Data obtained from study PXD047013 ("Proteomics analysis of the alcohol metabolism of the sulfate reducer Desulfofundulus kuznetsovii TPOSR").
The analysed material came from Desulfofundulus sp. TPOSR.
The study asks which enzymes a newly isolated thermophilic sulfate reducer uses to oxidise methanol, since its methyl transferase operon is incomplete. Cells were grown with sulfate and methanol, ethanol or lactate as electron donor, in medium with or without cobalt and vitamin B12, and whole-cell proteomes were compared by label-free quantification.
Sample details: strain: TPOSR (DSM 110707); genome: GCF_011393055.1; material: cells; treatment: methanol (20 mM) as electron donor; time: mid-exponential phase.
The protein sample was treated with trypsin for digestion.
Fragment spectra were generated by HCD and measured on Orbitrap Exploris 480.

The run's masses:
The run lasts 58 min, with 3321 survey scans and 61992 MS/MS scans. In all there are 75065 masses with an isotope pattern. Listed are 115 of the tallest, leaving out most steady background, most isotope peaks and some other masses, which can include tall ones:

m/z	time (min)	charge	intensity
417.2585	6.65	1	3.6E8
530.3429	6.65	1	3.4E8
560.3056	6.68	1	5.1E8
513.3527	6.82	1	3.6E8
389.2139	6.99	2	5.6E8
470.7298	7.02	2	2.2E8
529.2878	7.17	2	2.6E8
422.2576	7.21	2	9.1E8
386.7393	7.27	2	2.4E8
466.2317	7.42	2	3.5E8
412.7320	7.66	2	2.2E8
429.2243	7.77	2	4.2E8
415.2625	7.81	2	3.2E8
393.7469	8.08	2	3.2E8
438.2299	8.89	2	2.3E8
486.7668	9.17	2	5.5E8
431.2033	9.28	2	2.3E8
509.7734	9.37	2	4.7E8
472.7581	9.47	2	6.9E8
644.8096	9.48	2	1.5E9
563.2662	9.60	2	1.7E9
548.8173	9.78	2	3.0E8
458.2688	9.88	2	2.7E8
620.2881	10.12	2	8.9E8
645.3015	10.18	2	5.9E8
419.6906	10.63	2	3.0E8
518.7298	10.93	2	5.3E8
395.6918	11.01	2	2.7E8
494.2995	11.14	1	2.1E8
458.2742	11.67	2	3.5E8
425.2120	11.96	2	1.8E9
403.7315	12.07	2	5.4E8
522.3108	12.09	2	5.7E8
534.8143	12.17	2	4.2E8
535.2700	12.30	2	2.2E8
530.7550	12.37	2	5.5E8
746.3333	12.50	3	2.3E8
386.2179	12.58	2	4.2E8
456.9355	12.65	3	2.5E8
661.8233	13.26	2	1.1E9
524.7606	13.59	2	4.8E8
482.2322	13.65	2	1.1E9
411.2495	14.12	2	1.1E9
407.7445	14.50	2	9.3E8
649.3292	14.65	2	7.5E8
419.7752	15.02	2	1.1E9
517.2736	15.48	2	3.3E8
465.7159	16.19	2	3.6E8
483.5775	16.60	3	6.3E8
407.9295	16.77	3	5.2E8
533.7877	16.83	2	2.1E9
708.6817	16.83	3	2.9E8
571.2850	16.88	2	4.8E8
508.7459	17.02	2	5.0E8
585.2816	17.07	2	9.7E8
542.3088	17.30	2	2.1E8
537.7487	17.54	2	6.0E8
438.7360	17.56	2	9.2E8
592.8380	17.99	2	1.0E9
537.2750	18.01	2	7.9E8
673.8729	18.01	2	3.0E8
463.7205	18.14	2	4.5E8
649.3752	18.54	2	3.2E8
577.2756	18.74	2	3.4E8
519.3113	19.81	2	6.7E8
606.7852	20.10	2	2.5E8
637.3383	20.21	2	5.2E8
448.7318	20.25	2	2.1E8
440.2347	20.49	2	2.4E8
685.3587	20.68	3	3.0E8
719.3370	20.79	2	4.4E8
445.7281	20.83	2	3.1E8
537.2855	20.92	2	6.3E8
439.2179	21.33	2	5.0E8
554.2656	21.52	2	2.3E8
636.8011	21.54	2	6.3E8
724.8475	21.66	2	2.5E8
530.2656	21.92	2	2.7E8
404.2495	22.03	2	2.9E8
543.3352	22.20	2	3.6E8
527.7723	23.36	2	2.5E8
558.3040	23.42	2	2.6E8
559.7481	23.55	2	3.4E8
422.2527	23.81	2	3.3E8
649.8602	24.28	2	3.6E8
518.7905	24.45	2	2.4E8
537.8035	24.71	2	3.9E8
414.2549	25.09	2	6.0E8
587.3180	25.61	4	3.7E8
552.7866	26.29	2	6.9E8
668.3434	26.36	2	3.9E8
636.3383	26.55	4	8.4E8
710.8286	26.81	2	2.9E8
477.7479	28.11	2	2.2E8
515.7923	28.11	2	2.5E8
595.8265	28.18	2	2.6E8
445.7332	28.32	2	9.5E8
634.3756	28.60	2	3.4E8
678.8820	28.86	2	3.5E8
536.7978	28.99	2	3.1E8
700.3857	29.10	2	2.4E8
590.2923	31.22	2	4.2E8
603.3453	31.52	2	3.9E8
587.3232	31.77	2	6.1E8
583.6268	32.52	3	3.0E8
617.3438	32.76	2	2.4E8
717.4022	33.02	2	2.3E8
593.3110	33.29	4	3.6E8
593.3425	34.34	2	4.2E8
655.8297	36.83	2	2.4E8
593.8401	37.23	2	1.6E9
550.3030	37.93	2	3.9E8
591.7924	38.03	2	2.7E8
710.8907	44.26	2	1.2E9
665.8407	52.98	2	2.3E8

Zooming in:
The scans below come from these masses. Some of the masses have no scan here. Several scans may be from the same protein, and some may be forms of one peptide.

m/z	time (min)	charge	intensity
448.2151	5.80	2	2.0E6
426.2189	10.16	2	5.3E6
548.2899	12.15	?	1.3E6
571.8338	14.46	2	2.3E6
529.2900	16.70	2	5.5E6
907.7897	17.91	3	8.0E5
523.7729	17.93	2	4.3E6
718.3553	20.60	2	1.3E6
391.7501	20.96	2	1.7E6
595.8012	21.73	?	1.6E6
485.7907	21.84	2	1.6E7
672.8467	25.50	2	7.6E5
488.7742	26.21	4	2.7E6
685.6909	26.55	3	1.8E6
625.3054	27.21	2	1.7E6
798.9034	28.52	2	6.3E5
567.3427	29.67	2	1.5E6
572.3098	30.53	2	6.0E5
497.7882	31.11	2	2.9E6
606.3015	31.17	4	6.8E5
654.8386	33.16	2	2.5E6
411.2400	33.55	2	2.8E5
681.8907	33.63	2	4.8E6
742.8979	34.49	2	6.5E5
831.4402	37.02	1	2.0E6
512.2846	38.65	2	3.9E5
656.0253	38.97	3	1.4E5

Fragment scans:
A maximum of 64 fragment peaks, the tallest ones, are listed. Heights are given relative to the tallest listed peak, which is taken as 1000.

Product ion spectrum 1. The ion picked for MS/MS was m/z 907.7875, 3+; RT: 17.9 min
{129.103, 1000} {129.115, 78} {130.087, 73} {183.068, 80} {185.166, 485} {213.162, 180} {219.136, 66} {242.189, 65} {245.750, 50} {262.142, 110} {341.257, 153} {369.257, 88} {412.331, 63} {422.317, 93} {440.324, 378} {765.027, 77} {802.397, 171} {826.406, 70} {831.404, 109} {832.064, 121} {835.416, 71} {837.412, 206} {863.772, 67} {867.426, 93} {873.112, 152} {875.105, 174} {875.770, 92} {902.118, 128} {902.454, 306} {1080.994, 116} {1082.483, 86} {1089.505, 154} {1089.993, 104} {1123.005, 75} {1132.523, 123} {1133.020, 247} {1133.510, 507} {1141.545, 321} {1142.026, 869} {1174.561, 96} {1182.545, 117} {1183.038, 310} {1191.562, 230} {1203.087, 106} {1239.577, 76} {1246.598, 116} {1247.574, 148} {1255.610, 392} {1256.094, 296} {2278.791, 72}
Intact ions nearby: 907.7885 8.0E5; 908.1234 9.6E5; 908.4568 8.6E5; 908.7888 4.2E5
Possible sequences: no peptide assigned

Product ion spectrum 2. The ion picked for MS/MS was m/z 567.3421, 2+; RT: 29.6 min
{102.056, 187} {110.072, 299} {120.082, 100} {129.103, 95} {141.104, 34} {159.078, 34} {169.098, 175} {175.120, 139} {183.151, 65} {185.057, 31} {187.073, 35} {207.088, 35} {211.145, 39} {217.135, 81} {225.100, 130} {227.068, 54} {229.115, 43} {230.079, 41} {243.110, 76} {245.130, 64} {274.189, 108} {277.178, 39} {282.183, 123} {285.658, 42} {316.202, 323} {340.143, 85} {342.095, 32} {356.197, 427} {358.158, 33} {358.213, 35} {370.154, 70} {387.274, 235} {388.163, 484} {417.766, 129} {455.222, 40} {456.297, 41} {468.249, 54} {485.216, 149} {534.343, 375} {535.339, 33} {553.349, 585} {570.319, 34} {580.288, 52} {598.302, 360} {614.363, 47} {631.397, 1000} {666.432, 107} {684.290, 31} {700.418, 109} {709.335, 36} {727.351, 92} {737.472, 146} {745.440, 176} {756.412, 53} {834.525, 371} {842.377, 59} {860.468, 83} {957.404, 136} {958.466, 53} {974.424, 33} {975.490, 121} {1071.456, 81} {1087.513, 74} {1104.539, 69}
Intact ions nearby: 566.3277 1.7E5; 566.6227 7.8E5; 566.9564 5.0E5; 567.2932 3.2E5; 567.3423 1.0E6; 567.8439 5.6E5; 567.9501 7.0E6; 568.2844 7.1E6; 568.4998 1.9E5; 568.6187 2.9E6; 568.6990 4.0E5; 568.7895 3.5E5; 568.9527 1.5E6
Possible sequences:
1. ADLPALPPAIR [0.99]
Source protein: CobQ/CobB/MinD/ParA nucleotide binding domain-containing protein (SAMN02745219_02228, A0A1M6I797, Desulfofundulus thermosubterraneus)
Fragment assignments: a2 at 159.078 | y1 at 175.120 | b2 at 187.073 | y5 2+ at 277.178 | y8 2+ at 417.766 | y4 at 456.297 | b5 at 468.249 | y5 at 553.349 | y6 at 666.432 | y7 at 737.472 | y8 at 834.525

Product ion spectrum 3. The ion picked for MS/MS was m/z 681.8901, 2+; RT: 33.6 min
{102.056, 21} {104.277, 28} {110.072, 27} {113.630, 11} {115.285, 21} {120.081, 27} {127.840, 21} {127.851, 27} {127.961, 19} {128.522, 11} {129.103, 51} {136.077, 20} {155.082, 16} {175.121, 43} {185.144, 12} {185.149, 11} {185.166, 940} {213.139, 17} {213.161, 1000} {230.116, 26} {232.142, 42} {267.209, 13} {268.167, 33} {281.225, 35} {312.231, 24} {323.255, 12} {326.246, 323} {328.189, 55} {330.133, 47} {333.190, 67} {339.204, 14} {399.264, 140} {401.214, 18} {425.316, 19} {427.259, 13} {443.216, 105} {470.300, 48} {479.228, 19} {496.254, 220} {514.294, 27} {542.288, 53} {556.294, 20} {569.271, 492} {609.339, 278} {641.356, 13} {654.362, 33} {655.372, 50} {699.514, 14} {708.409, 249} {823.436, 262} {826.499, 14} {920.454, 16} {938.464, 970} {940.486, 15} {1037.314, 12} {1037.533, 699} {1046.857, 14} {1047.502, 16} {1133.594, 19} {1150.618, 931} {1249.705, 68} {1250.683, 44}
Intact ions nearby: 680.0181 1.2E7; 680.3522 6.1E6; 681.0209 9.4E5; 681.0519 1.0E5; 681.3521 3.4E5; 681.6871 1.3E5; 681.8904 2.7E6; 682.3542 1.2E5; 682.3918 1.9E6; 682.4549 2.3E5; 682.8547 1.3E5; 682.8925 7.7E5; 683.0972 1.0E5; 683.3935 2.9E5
Possible sequences:
1. IVLVDDVIYTGR [0.99]
Source protein: Bifunctional protein PyrR (pyrR, A0A1M6BTN6, Desulfofundulus thermosubterraneus)
Fragment assignments: imm Y at 136.077 | y1 at 175.121 | a2 at 185.166 | b2 at 213.161 | y2 at 232.142 | internal VLV at 312.231 | b3 at 326.246 | internal LVD at 328.189 | internal VDD at 330.133 | y3 at 333.190 | b4 at 425.316 | internal VLVD at 427.259 | internal LVDD at 443.216 | y4-NH3 at 479.228 | y4 at 496.254 | y5 at 609.339 | b6 at 655.372 | y6 at 708.409 | y7 at 823.436 | y8-H2O at 920.454 | y8 at 938.464 | y9 at 1037.533 | y10-NH3 at 1133.594 | y10 at 1150.618

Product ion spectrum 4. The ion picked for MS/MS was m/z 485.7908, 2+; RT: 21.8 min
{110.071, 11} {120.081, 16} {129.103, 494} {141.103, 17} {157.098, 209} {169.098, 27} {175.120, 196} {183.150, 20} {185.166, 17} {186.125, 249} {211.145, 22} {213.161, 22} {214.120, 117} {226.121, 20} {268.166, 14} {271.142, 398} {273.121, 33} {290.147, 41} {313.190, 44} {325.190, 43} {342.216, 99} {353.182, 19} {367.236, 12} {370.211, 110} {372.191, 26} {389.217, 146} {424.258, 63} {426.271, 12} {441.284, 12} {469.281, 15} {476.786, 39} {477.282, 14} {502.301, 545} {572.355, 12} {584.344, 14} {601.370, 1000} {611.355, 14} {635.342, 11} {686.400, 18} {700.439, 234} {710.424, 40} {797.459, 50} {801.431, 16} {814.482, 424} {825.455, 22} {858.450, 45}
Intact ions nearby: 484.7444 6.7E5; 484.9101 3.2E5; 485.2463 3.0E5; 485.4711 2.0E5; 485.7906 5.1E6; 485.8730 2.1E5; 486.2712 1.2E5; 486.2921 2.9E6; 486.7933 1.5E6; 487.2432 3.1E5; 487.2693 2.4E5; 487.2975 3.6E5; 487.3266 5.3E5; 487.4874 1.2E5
Possible sequences:
1. GVNVVLVDR [0.99]
Source protein: Predicted Fe-Mo cluster-binding protein, NifX family (SAMN02745219_02244, A0A1M6I8A3, Desulfofundulus thermosubterraneus)
Fragment assignments: a2 at 129.103 | b2 at 157.098 | y1 at 175.120 | internal VL-CO at 185.166 | internal VN-CO at 186.125 | internal VL at 213.161 | internal VN at 214.120 | b3 at 271.142 | y2-NH3 at 273.121 | y2 at 290.147 | internal VNV at 313.190 | a4 at 342.216 | b4-NH3 at 353.182 | b4 at 370.211 | y3-NH3 at 372.191 | y3 at 389.217 | internal NVVL at 426.271 | a5 at 441.284 | b5 at 469.281 | parent-H2O 2+ at 476.786 | parent-NH3 2+ at 477.282 | y4 at 502.301 | y5-NH3 at 584.344 | y5 at 601.370 | y6 at 700.439 | y7-NH3 at 797.459 | y7 at 814.482

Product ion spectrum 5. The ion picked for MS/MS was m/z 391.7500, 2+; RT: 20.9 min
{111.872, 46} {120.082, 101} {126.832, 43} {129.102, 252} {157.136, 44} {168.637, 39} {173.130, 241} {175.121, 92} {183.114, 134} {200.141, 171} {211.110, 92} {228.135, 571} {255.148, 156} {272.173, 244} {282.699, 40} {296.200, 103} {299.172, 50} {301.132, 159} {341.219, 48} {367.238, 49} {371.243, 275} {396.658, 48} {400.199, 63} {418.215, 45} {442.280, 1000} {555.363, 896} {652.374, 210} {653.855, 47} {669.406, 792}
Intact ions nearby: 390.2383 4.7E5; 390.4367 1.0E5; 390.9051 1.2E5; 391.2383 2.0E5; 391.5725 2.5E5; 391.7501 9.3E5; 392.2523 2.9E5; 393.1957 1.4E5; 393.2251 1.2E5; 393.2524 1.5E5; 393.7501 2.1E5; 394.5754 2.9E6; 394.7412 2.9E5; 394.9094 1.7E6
Possible sequences:
1. INIAVPR [0.99]
Source protein: Adenylate kinase (adk, A0A1M6DJV5, Desulfofundulus thermosubterraneus)
Fragment assignments: y1 at 175.121 | a2 at 200.141 | b2-NH3 at 211.110 | b2 at 228.135 | y2-NH3 at 255.148 | y2 at 272.173 | internal NIA at 299.172 | b3 at 341.219 | y3 at 371.243 | y4 at 442.280 | y5 at 555.363 | y6-NH3 at 652.374 | y6 at 669.406

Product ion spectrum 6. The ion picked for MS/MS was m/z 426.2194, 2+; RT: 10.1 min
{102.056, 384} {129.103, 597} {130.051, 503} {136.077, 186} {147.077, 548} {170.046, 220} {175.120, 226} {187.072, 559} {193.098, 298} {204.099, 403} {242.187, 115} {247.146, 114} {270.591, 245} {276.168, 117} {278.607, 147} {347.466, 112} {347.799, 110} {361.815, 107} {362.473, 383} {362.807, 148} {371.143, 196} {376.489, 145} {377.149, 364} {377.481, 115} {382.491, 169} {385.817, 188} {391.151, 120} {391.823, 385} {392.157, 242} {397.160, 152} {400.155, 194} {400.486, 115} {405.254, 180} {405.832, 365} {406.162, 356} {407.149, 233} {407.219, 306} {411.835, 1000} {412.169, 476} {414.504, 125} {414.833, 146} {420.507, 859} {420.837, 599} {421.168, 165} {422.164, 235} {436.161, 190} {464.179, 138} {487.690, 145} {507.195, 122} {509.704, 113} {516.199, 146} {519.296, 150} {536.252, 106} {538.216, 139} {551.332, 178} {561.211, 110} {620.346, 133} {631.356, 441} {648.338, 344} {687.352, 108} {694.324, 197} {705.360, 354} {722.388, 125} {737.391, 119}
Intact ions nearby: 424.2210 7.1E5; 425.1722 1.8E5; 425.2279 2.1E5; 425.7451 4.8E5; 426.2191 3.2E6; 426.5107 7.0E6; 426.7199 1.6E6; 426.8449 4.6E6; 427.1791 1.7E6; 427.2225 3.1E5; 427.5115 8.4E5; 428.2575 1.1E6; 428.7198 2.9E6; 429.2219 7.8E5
Possible sequences:
1. KLYGGEGQ [0.98]
Source protein: 2-oxoglutarate ferredoxin oxidoreductase subunit alpha (SAMN02745219_02230, A0A1M6I7F4, Desulfofundulus thermosubterraneus)
Fragment assignments: imm E at 102.056 | y1-NH3 at 130.051 | imm Y at 136.077 | y1 at 147.077 | y2-NH3 at 187.072 | y2 at 204.099 | b2 at 242.187 | b3 at 405.254 | b5 at 519.296 | a6 at 620.346 | b6 at 648.338 | b7-H2O at 687.352 | b7 at 705.360

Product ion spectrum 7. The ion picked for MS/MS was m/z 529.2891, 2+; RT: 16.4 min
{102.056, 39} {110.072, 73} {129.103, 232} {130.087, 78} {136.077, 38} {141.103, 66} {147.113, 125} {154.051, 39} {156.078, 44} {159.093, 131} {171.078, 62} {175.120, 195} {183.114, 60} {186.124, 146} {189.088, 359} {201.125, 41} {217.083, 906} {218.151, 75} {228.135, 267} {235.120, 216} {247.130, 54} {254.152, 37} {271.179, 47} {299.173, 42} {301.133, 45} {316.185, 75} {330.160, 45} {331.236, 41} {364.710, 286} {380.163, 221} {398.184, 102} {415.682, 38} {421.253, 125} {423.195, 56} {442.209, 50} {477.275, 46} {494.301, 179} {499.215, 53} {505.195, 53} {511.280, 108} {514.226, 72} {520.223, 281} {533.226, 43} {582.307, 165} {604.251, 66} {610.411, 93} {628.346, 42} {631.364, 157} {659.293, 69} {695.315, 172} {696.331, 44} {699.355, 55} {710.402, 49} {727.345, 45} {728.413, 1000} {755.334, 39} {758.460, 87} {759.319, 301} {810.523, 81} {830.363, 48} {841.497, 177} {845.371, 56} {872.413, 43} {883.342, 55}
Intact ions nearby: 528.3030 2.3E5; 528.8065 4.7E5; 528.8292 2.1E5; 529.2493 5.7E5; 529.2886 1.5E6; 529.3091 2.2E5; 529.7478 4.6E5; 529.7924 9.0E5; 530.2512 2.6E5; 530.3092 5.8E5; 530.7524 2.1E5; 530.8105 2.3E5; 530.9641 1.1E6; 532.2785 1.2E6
Possible sequences:
1. SELPHYLAK [0.99]
Source protein: 2-oxoglutarate ferredoxin oxidoreductase subunit alpha (SAMN02745219_02230, A0A1M6I7F4, Desulfofundulus thermosubterraneus)
Fragment assignments: imm E at 102.056 | imm H at 110.072 | y1-H2O at 129.103 | y1-NH3 at 130.087 | imm Y at 136.077 | y1 at 147.113 | a2 at 189.088 | y2-NH3 at 201.125 | b2 at 217.083 | y2 at 218.151 | internal PH at 235.120 | internal HY at 301.133 | y5 2+ at 316.185 | y3 at 331.236 | y6 2+ at 364.710 | internal PHY at 398.184 | y7 2+ at 421.253 | y4-NH3 at 477.275 | y4 at 494.301 | internal PHYLA at 582.307 | y5 at 631.364 | a6 at 699.355 | b6 at 727.345 | y6 at 728.413 | y7 at 841.497

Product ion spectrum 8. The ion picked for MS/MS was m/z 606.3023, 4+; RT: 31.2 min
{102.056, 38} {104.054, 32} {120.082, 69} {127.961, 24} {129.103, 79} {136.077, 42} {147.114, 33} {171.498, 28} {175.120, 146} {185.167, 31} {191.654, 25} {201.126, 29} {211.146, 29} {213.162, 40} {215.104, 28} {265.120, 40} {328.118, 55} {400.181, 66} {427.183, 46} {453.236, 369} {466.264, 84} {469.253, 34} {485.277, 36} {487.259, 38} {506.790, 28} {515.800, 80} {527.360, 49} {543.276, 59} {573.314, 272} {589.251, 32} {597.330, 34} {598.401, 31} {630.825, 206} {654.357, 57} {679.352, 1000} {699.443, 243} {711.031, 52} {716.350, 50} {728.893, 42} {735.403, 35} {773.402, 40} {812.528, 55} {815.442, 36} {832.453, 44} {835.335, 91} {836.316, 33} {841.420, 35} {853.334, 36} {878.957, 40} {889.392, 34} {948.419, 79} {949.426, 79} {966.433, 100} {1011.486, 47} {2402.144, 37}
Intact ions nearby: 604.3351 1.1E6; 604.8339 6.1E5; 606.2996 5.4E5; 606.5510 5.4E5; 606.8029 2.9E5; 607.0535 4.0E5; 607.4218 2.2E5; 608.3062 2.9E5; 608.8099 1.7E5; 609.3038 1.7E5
Possible sequences:
1. EYMDKGELVPDDVVVGMVRDR [0.90]
Source protein: Adenylate kinase (adk, A0A1M6DJV5, Desulfofundulus thermosubterraneus)
Fragment assignments: a1 at 102.056 | imm M at 104.054 | imm Y at 136.077 | y1 at 175.120 | internal LV-CO at 185.167 | internal LV at 213.162 | internal DV at 215.104 | a2 at 265.120 | internal PDD at 328.118 | internal VPDD at 427.183 | y12 3+ at 453.236 | y8 2+ at 466.264 | y9-H2O 2+ at 506.790 | y9 2+ at 515.800 | y10 2+ at 573.314 | y11 2+ at 630.825 | y12 2+ at 679.352 | y6-NH3 at 716.350 | y13 2+ at 728.893 | y7 at 832.453 | b7-H2O at 835.335 | b7-NH3 at 836.316 | b8-H2O at 948.419 | b8-H2O 13C at 949.426 | b8 at 966.433

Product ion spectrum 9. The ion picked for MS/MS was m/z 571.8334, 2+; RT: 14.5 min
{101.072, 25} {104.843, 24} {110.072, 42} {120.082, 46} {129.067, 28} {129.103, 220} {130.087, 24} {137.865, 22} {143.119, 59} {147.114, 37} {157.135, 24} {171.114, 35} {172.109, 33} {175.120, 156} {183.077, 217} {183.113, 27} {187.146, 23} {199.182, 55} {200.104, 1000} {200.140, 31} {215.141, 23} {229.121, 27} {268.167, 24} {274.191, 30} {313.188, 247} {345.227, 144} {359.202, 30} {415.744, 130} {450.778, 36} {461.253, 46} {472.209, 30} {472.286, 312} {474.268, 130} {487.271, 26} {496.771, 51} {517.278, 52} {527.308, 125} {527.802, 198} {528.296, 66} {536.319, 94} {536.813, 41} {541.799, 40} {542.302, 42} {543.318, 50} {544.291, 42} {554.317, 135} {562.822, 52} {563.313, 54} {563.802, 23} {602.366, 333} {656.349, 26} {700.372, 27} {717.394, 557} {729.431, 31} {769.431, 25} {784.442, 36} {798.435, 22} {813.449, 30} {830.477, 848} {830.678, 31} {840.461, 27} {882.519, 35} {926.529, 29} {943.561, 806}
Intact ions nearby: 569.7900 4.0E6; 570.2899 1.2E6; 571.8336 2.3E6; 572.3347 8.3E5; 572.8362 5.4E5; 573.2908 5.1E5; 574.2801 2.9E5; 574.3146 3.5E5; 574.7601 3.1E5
Possible sequences:
1. AQILDKEGIR [0.99]
Source protein: Bifunctional protein PyrR (pyrR, A0A1M6BTN6, Desulfofundulus thermosubterraneus)
Fragment assignments: imm Q at 101.072 | internal GI-CO at 143.119 | internal GI at 171.114 | a2 at 172.109 | y1 at 175.120 | b2-NH3 at 183.077 | b2 at 200.104 | internal LD at 229.121 | b3 at 313.188 | y3 at 345.227 | y6 2+ at 359.202 | y7 2+ at 415.744 | y8 2+ at 472.286 | y4 at 474.268 | y9-H2O 2+ at 527.308 | y9-NH3 2+ at 527.802 | y9 2+ at 536.319 | parent-H2O 2+ at 562.822 | y5 at 602.366 | y6-NH3 at 700.372 | y6 at 717.394 | b7 at 798.435 | y7-NH3 at 813.449 | y7 at 830.477 | y8-NH3 at 926.529 | y8 at 943.561

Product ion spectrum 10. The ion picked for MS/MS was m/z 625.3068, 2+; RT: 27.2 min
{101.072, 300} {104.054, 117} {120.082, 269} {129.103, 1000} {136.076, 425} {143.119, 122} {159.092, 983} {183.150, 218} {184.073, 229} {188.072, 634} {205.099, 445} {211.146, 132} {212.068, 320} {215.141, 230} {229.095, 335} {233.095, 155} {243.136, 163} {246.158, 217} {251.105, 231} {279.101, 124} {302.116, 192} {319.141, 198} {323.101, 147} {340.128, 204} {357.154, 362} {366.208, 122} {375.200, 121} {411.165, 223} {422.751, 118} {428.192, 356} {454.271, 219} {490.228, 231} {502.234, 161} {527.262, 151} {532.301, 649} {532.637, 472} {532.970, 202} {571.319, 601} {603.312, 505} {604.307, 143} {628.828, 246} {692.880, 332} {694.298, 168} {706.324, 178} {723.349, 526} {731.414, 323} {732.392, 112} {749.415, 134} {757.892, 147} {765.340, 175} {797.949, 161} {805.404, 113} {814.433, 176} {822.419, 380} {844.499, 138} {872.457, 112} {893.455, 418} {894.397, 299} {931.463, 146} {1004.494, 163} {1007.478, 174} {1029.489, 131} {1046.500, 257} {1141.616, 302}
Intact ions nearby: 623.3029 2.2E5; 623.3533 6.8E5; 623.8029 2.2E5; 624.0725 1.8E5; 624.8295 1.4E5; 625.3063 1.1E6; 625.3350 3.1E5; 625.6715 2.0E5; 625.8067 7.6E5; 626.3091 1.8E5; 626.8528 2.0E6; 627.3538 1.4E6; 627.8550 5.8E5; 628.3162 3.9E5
Possible sequences:
1. NNQAVKFENW [0.99]
Source protein: Uncharacterized protein (SAMN02745219_03191, A0A1M6LMI8, Desulfofundulus thermosubterraneus)
Fragment assignments: imm Q at 101.072 | imm F at 120.082 | imm W at 159.092 | y1 at 205.099 | b2-NH3 at 212.068 | b2 at 229.095 | y2-NH3 at 302.116 | y2 at 319.141 | b3-NH3 at 340.128 | b3 at 357.154 | b4-NH3 at 411.165 | b4 at 428.192 | b5 at 527.262 | y5-NH3 at 706.324 | y5 at 723.349 | y6 at 822.419 | y7 at 893.455 | b8 at 931.463 | y8-NH3 at 1004.494

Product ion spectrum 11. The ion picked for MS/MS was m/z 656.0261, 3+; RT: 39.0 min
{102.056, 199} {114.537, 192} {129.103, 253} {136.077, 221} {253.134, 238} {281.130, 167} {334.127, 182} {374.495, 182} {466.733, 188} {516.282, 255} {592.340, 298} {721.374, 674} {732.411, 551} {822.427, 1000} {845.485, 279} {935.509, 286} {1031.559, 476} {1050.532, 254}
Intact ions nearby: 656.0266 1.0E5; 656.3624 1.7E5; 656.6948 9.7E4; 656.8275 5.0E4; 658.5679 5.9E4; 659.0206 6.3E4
Possible sequences:
1. VPHLVDAIADLTETGSSLK [0.90]
Source protein: ATP phosphoribosyltransferase (hisG, A0A6N7ITV0, Desulfofundulus thermobenzoicus)
Fragment assignments: imm E at 102.056 | y1-H2O at 129.103 | b10 2+ at 516.282 | y6 at 592.340 | y7 at 721.374 | b7 at 732.411 | y8 at 822.427 | b8 at 845.485 | y9 at 935.509 | b10 at 1031.559 | y10 at 1050.532

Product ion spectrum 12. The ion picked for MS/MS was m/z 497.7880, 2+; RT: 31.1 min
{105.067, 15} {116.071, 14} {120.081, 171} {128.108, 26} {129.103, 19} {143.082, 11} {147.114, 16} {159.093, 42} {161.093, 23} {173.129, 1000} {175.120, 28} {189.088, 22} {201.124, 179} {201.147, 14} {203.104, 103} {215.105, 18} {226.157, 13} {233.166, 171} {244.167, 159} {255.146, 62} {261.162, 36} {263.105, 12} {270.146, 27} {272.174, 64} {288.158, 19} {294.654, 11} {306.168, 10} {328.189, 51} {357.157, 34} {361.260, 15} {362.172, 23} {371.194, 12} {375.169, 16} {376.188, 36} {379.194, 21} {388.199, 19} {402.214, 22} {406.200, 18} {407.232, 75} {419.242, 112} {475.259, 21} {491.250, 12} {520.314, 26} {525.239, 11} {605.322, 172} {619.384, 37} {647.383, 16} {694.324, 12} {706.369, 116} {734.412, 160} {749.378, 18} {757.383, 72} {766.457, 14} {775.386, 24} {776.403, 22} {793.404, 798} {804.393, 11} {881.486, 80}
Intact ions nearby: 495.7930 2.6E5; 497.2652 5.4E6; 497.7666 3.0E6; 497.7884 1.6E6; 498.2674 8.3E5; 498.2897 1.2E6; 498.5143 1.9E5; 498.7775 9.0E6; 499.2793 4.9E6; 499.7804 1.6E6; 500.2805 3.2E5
Possible sequences:
1. LFDVIYPK [0.99]
Source protein: Uncharacterized protein (SAMN02745219_03191, A0A1M6LMI8, Desulfofundulus thermosubterraneus)
Fragment assignments: imm F at 120.081 | y1-H2O at 129.103 | y1 at 147.114 | y2-H2O at 226.157 | a2 at 233.166 | y2 at 244.167 | b2 at 261.162 | internal DVI at 328.189 | internal FDV at 362.172 | b3 at 376.188 | y3 at 407.232 | b4 at 475.259 | internal DVIY at 491.250 | y4 at 520.314 | y5 at 619.384 | y6 at 734.412 | y7 at 881.486

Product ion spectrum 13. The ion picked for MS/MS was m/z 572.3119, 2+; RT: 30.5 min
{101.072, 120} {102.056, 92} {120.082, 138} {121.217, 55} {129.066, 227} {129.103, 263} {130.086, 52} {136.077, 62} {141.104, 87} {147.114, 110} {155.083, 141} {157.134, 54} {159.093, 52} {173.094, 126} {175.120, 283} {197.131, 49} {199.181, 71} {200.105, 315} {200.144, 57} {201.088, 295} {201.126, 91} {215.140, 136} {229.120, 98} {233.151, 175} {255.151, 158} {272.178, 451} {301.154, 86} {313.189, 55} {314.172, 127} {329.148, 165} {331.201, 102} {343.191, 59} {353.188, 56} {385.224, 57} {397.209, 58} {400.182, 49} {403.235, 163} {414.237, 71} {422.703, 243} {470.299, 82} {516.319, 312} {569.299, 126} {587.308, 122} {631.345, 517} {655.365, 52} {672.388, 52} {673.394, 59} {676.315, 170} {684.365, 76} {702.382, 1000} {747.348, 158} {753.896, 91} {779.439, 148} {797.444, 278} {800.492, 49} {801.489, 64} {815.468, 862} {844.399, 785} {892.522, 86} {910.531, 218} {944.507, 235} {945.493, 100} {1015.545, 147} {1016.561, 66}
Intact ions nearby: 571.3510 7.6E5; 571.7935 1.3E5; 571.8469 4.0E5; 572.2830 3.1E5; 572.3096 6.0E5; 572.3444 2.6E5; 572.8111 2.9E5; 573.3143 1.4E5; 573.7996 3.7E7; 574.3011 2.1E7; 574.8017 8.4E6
Possible sequences:
1. GAAELADIIDR [0.90]
Source protein: Uncharacterized protein (SAMN02745219_03191, A0A1M6LMI8, Desulfofundulus thermosubterraneus)
Fragment assignments: a2 at 101.072 | imm E at 102.056 | b2 at 129.066 | internal AE-CO at 173.094 | y1 at 175.120 | b3 at 200.105 | internal AE at 201.088 | internal DI-CO at 201.126 | internal DI at 229.120 | a4 at 301.154 | internal AEL at 314.172 | b4 at 329.148 | y3-H2O at 385.224 | y3 at 403.235 | y4 at 516.319 | y5 at 631.345 | y6-H2O at 684.365 | y6 at 702.382 | y7 at 815.468 | y8 at 944.507 | y9 at 1015.545

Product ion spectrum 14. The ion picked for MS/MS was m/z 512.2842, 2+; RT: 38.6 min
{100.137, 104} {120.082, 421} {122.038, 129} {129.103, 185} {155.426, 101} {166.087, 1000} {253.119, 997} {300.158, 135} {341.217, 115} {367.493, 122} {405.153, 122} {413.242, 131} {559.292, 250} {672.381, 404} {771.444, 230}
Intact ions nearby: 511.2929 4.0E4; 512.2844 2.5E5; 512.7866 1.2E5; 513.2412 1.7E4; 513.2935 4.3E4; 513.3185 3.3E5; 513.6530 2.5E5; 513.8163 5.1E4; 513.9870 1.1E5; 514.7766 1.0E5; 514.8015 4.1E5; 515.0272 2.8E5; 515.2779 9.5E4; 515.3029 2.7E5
Possible sequences:
1. MKLADIVSF [0.99]
Source protein: Uncharacterized protein (SAMN02745219_03191, A0A1M6LMI8, Desulfofundulus thermosubterraneus)
Fragment assignments: imm F at 120.082 | y1 at 166.087 | y2 at 253.119 | internal LAD at 300.158 | internal LADI at 413.242 | b5 at 559.292 | b6 at 672.381 | b7 at 771.444

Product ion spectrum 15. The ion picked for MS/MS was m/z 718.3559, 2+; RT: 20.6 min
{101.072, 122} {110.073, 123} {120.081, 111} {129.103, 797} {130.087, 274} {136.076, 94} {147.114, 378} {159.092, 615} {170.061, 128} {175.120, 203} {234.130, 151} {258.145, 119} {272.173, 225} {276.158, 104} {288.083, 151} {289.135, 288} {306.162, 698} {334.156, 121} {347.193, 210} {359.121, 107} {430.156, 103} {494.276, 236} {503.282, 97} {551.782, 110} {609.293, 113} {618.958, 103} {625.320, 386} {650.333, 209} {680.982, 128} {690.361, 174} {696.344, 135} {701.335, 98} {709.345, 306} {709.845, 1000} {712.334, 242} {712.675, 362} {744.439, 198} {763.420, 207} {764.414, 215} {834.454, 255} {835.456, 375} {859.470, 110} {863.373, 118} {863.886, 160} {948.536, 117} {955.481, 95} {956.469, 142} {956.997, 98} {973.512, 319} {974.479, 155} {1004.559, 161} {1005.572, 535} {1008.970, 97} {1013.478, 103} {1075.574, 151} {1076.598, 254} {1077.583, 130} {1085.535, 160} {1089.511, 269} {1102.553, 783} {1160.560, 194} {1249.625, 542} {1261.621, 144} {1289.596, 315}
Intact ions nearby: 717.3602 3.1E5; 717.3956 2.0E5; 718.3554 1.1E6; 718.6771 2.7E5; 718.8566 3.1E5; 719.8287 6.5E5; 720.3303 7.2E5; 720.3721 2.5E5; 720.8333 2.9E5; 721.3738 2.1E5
Possible sequences:
1. WFENDRLQAEK [0.99]
Source protein: Uncharacterized protein (SAMN02745219_03191, A0A1M6LMI8, Desulfofundulus thermosubterraneus)
Fragment assignments: imm Q at 101.072 | imm F at 120.081 | y1-H2O at 129.103 | y1-NH3 at 130.087 | y1 at 147.114 | imm W at 159.092 | y2-H2O at 258.145 | y2 at 276.158 | a2 at 306.162 | b2 at 334.156 | y3 at 347.193 | internal END at 359.121 | y9 2+ at 551.782 | y10 2+ at 625.320 | parent-H2O 2+ at 709.345 | parent-NH3 2+ at 709.845 | y6 at 744.439 | y7 at 859.470 | y8-NH3 at 956.469 | y8 at 973.512 | y9-NH3 at 1085.535 | b8 at 1089.511 | y9 at 1102.553 | b9 at 1160.560 | y10 at 1249.625 | b10 at 1289.596

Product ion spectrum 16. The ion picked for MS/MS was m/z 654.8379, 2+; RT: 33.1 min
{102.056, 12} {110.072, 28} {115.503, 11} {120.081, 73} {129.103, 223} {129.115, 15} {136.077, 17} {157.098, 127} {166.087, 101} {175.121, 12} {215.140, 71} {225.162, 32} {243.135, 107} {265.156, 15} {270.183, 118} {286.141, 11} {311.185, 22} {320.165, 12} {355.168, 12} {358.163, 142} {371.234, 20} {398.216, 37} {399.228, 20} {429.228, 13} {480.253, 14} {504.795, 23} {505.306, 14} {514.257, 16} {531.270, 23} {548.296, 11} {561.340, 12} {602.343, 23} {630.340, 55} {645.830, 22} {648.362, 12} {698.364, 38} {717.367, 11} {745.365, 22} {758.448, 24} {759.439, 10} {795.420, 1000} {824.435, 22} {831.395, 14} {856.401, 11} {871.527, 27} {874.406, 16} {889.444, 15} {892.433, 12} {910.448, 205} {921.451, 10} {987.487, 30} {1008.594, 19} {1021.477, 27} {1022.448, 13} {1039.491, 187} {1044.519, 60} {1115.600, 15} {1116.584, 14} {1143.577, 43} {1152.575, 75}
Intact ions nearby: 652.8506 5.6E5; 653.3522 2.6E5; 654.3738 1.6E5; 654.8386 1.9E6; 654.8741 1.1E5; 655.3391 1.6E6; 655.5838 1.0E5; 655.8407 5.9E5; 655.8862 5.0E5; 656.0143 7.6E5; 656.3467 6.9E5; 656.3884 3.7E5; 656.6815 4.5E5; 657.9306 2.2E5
Possible sequences:
1. GVLEDPGRYGVF [0.99]
Source protein: CobQ/CobB/MinD/ParA nucleotide binding domain-containing protein (SAMN02745219_02228, A0A1M6I797, Desulfofundulus thermosubterraneus)
Fragment assignments: imm E at 102.056 | imm F at 120.081 | a2 at 129.103 | imm R at 129.115 | imm Y at 136.077 | b2 at 157.098 | y1 at 166.087 | internal LE-CO at 215.140 | internal LE at 243.135 | y2 at 265.156 | b3 at 270.183 | internal PGR at 311.185 | internal YGV at 320.165 | internal LED at 358.163 | a4 at 371.234 | y7 2+ at 398.216 | b4 at 399.228 | b5 at 514.257 | internal PGRYG at 531.270 | internal PGRYGV at 630.340 | parent-H2O 2+ at 645.830 | y6 at 698.364 | y7 at 795.420 | b8 at 824.435 | y8-H2O at 892.433 | y8 at 910.448 | b9 at 987.487 | y9-H2O at 1021.477 | y9 at 1039.491 | b10 at 1044.519 | b11 at 1143.577 | y10 at 1152.575

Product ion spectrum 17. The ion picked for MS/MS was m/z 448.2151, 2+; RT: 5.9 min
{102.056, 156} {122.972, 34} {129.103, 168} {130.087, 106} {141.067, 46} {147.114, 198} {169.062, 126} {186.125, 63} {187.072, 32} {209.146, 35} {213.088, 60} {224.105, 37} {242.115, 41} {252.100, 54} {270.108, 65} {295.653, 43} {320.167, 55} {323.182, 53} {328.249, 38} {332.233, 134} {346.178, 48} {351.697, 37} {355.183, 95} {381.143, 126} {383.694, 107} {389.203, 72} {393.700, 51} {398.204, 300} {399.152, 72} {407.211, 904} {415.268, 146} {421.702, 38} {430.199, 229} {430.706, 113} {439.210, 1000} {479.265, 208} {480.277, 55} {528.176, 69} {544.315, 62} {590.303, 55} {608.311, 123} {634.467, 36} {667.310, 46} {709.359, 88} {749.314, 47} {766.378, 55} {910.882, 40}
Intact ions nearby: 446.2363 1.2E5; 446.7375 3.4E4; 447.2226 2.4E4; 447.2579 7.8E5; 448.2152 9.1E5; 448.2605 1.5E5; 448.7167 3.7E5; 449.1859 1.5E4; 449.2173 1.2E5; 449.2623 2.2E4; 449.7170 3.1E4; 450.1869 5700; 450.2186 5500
Possible sequences:
1. EGTEM[+15.9949]GKK [0.99]
Source protein: Adenylate kinase (adk, A0A1M6DJV5, Desulfofundulus thermosubterraneus)
Fragment assignments: a1 at 102.056 | y1-H2O at 129.103 | y1-NH3 at 130.087 | y1 at 147.114 | b2-H2O at 169.062 | internal GK at 186.125 | b2 at 187.072 | b3-H2O at 270.108 | y5-H2O 2+ at 295.653 | y6-CH4SO 2+ at 323.182 | y3 at 332.233 | y6-H2O 2+ at 346.178 | y7-CH4SO 2+ at 351.697 | y6 2+ at 355.183 | y7 2+ at 383.694 | b4-H2O at 399.152 | y4-CH4SO at 415.268 | parent-H2O 2+ at 439.210 | y4 at 479.265 | y5-CH4SO at 544.315 | y5-H2O at 590.303 | y5 at 608.311 | y6 at 709.359 | b7 at 749.314 | y7 at 766.378

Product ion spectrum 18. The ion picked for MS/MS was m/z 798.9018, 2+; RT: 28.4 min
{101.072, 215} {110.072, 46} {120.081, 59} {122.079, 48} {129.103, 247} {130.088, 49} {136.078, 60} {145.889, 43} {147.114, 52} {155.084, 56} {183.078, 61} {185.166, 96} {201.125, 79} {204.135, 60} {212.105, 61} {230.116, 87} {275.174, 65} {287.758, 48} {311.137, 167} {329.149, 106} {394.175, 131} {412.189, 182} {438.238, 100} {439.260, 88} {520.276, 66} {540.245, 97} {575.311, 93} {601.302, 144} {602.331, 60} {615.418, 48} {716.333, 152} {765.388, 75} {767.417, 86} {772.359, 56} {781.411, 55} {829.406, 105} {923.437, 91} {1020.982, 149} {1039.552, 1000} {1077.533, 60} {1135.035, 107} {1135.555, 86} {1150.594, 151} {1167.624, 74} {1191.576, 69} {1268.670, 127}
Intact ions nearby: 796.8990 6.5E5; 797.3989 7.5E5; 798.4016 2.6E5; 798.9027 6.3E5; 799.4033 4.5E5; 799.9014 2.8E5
Possible sequences:
1. EAQTQPLIDYYAGK [0.99]
Source protein: Adenylate kinase (adk, A0A1M6DJV5, Desulfofundulus thermosubterraneus)
Fragment assignments: imm Q at 101.072 | y1-H2O at 129.103 | y1-NH3 at 130.088 | imm Y at 136.078 | y1 at 147.114 | b2-H2O at 183.078 | y2 at 204.135 | internal QT-H2O at 212.105 | internal QT at 230.116 | y3 at 275.174 | b3-H2O at 311.137 | b3 at 329.149 | b4-H2O at 412.189 | y4 at 438.238 | internal PLID at 439.260 | y9 2+ at 520.276 | b5-H2O at 540.245 | y10-H2O 2+ at 575.311 | y5 at 601.302 | y6 at 716.333 | internal PLIDYY at 765.388 | y7 at 829.406 | y9 at 1039.552 | y10-NH3 at 1150.594 | y10 at 1167.624 | y11 at 1268.670

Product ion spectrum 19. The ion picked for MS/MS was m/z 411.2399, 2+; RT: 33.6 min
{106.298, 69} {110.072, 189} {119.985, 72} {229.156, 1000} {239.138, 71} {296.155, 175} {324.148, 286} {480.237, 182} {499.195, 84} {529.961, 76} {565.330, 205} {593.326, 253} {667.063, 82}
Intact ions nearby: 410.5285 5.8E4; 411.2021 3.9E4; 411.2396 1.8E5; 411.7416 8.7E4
Possible sequences:
1. GHRELPI [0.25]
Source protein: Bifunctional protein PyrR (pyrR, A0A1M6BTN6, Desulfofundulus thermosubterraneus), if the peptide is right
Fragment assignments: imm H at 110.072 | y2 at 229.156 | b4 at 480.237 | b5 at 593.326

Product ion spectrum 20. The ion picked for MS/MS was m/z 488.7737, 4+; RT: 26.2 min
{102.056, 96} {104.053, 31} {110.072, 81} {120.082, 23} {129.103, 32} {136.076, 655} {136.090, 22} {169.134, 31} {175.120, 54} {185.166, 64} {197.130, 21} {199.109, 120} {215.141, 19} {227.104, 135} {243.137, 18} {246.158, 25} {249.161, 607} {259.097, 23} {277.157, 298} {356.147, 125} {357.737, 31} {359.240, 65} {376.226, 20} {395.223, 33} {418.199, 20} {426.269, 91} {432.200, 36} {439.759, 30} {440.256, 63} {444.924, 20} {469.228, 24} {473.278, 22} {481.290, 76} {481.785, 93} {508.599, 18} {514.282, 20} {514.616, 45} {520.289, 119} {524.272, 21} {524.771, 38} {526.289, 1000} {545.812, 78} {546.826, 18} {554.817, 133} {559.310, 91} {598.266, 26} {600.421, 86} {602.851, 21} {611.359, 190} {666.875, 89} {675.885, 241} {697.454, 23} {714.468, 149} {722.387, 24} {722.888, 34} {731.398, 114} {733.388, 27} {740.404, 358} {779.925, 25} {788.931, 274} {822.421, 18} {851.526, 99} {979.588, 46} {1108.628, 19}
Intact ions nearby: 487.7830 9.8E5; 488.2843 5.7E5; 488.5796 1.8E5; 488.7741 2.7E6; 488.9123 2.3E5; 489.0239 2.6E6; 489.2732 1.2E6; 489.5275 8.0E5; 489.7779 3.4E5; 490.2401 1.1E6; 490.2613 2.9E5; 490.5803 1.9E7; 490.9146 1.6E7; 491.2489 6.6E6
Possible sequences:
1. YIVPEELEQHNLKLAR [0.99]
Source protein: 2-oxoglutarate ferredoxin oxidoreductase subunit alpha (SAMN02745219_02230, A0A1M6I7F4, Desulfofundulus thermosubterraneus)
Fragment assignments: imm E at 102.056 | imm H at 110.072 | imm Y at 136.076 | internal VP-CO at 169.134 | y1 at 175.120 | internal VP at 197.130 | internal PE-CO at 199.109 | internal EL-CO at 215.141 | internal PE at 227.104 | internal EL at 243.137 | y2 at 246.158 | a2 at 249.161 | b2 at 277.157 | internal PEE at 356.147 | y6 2+ at 357.737 | y3 at 359.240 | b3 at 376.226 | y7 2+ at 426.269 | internal PEEL at 469.228 | b4 at 473.278 | y8-NH3 2+ at 481.785 | y13 3+ at 526.289 | y9-H2O 2+ at 545.812 | y9 2+ at 554.817 | y14 3+ at 559.310 | y5 at 600.421 | y10-NH3 2+ at 602.851 | y10 2+ at 611.359 | y11-H2O 2+ at 666.875 | y11 2+ at 675.885 | y6 at 714.468 | y12-H2O 2+ at 731.398 | y12 2+ at 740.404 | y13-H2O 2+ at 779.925 | y13 2+ at 788.931 | y7 at 851.526 | y8 at 979.588 | y9 at 1108.628

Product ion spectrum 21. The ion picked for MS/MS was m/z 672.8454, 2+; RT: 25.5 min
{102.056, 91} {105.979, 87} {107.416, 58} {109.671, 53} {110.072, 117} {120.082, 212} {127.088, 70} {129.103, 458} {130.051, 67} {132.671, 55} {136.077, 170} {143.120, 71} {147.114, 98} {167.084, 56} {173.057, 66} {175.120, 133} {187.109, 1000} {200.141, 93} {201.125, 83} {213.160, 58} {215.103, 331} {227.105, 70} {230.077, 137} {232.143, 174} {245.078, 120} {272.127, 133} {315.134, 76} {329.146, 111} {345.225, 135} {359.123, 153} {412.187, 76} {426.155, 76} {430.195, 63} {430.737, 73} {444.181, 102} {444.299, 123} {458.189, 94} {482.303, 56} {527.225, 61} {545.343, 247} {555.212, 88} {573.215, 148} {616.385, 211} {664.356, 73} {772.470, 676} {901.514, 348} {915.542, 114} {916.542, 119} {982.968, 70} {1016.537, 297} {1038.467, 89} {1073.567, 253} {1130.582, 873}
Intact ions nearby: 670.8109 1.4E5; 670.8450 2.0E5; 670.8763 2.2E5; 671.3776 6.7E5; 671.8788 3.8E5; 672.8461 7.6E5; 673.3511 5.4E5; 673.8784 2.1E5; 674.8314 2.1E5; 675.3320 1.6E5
Possible sequences:
1. DVGGDEVGATVLGR [0.99]
Source protein: CobQ/CobB/MinD/ParA nucleotide binding domain-containing protein (SAMN02745219_02228, A0A1M6I797, Desulfofundulus thermosubterraneus)
Fragment assignments: imm E at 102.056 | internal GD at 173.057 | y1 at 175.120 | a2 at 187.109 | internal TV at 201.125 | internal VL at 213.160 | b2 at 215.103 | internal GGD at 230.077 | y2 at 232.143 | internal DE at 245.078 | b3 at 272.127 | b4 at 329.146 | y3 at 345.225 | internal GGDE at 359.123 | b5-H2O at 426.155 | b5 at 444.181 | y4 at 444.299 | y5 at 545.343 | b6-H2O at 555.212 | b6 at 573.215 | y6 at 616.385 | y8 at 772.470 | y9 at 901.514 | y10 at 1016.537 | y11 at 1073.567 | y12 at 1130.582

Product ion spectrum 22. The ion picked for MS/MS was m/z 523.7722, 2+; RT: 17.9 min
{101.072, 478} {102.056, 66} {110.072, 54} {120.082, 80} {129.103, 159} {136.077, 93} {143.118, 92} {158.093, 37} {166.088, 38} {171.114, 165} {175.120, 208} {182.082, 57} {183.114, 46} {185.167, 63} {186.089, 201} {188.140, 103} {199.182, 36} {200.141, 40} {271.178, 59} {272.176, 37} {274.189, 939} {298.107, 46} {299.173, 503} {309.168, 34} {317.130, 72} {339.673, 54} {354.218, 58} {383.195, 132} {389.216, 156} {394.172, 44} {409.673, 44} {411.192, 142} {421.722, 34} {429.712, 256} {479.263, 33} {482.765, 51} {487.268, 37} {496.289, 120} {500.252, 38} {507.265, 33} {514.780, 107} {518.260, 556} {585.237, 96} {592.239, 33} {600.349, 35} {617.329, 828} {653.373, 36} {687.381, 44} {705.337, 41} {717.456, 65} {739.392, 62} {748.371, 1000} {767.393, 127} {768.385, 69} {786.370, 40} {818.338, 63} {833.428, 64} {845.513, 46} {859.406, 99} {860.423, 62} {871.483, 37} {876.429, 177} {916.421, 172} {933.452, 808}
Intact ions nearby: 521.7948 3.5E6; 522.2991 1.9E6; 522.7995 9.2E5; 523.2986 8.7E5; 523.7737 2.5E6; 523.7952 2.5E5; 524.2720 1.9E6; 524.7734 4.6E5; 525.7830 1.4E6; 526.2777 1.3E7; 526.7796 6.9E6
Possible sequences:
1. LGQMVEDVR [0.99]
Source protein: 2-oxoglutarate ferredoxin oxidoreductase subunit alpha (SAMN02745219_02230, A0A1M6I7F4, Desulfofundulus thermosubterraneus)
Fragment assignments: imm Q at 101.072 | imm E at 102.056 | a2 at 143.118 | y1-NH3 at 158.093 | b2 at 171.114 | y1 at 175.120 | internal GQ at 186.089 | a3 at 271.178 | y2 at 274.189 | b3 at 299.173 | y5 2+ at 309.168 | internal GQM at 317.130 | y3 at 389.216 | y7-H2O 2+ at 429.712 | y4-H2O at 500.252 | y4 at 518.260 | y5 at 617.329 | y6 at 748.371 | y7-NH3 at 859.406 | y7 at 876.429 | y8-NH3 at 916.421 | y8 at 933.452

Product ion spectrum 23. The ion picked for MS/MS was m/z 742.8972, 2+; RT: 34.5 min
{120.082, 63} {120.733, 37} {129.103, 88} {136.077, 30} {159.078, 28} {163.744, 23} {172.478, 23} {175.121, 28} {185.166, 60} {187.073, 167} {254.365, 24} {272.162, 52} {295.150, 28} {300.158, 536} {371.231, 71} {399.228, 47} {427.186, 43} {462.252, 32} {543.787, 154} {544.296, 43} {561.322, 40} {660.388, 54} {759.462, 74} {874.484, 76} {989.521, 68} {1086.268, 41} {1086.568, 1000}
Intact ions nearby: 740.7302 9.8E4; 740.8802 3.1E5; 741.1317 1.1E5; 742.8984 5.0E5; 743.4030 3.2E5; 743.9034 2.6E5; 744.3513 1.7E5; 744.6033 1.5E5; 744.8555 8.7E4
Possible sequences:
1. GELVPDDVVVGMVR [0.99]
Source protein: Adenylate kinase (adk, A0A1M6DJV5, Desulfofundulus thermosubterraneus)
Fragment assignments: a2 at 159.078 | y1 at 175.121 | b2 at 187.073 | a3 at 272.162 | b3 at 300.158 | a4 at 371.231 | b4 at 399.228 | internal VPDD at 427.186 | y4 at 462.252 | y10 2+ at 543.787 | y5-NH3 at 544.296 | y5 at 561.322 | y6 at 660.388 | y7 at 759.462 | y8 at 874.484 | y9 at 989.521 | y10 at 1086.568

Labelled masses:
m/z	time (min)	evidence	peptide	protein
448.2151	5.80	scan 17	EGTEM[+15.9949]GKK	adk
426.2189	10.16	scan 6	KLYGGEGQ	2-oxoglutarate ferredoxin oxidoreductase subunit alpha (A0A1M6I7F4)
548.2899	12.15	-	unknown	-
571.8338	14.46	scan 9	AQILDKEGIR	pyrR
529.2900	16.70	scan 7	SELPHYLAK	2-oxoglutarate ferredoxin oxidoreductase subunit alpha (A0A1M6I7F4)
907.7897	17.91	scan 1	unknown	-
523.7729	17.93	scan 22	LGQMVEDVR	2-oxoglutarate ferredoxin oxidoreductase subunit alpha (A0A1M6I7F4)
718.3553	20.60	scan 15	WFENDRLQAEK	Uncharacterized protein (A0A1M6LMI8)
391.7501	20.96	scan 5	INIAVPR	adk
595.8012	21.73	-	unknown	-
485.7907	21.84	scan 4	GVNVVLVDR	Predicted Fe-Mo cluster-binding protein, NifX family (A0A1M6I8A3)
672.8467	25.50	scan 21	DVGGDEVGATVLGR	CobQ/CobB/MinD/ParA nucleotide binding domain-containing protein (A0A1M6I797)
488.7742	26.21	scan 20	YIVPEELEQHNLKLAR	2-oxoglutarate ferredoxin oxidoreductase subunit alpha (A0A1M6I7F4)
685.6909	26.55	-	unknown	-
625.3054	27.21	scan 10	NNQAVKFENW	Uncharacterized protein (A0A1M6LMI8)
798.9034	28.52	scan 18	EAQTQPLIDYYAGK	adk
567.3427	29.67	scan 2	ADLPALPPAIR	CobQ/CobB/MinD/ParA nucleotide binding domain-containing protein (A0A1M6I797)
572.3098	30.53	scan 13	GAAELADIIDR	Uncharacterized protein (A0A1M6LMI8)
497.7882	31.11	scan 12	LFDVIYPK	Uncharacterized protein (A0A1M6LMI8)
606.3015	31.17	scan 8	EYMDKGELVPDDVVVGMVRDR	adk
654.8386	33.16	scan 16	GVLEDPGRYGVF	CobQ/CobB/MinD/ParA nucleotide binding domain-containing protein (A0A1M6I797)
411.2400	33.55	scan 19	GHRELPI (only a guess)	pyrR, if the peptide is right
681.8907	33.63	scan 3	IVLVDDVIYTGR	pyrR
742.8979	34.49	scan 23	GELVPDDVVVGMVR	adk
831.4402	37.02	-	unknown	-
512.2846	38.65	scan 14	MKLADIVSF	Uncharacterized protein (A0A1M6LMI8)
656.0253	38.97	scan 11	VPHLVDAIADLTETGSSLK	hisG

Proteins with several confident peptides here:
- Scans 2, 16 and 21: 3 peptides of CobQ/CobB/MinD/ParA nucleotide binding domain-containing protein (SAMN02745219_02228, A0A1M6I797, Desulfofundulus thermosubterraneus). These scans cover residues 75-111 of its 228 residues.
- Scans 3 and 9: 2 peptides of Bifunctional protein PyrR (pyrR, A0A1M6BTN6, Desulfofundulus thermosubterraneus). These scans cover residues 5-14 and 99-110 of its 179 residues. Scan 19 may belong here too.
- Scans 5, 8, 17, 18 and 23: 5 peptides of Adenylate kinase (adk, A0A1M6DJV5, Desulfofundulus thermosubterraneus). These scans cover residues 41-48, 51-71, 111-117 and 176-189 of its 213 residues.
- Scans 6, 7, 20 and 22: 4 peptides of 2-oxoglutarate ferredoxin oxidoreductase subunit alpha (SAMN02745219_02230, A0A1M6I7F4, Desulfofundulus thermosubterraneus). These scans cover residues 33-41, 211-226, 307-315 and 346-353 of its 353 residues.
- Scans 10, 12, 13, 14 and 15: 5 peptides of Uncharacterized protein (SAMN02745219_03191, A0A1M6LMI8, Desulfofundulus thermosubterraneus). These scans cover residues 1-9, 23-33, 787-794, 932-941 and 1056-1066 of its 1442 residues.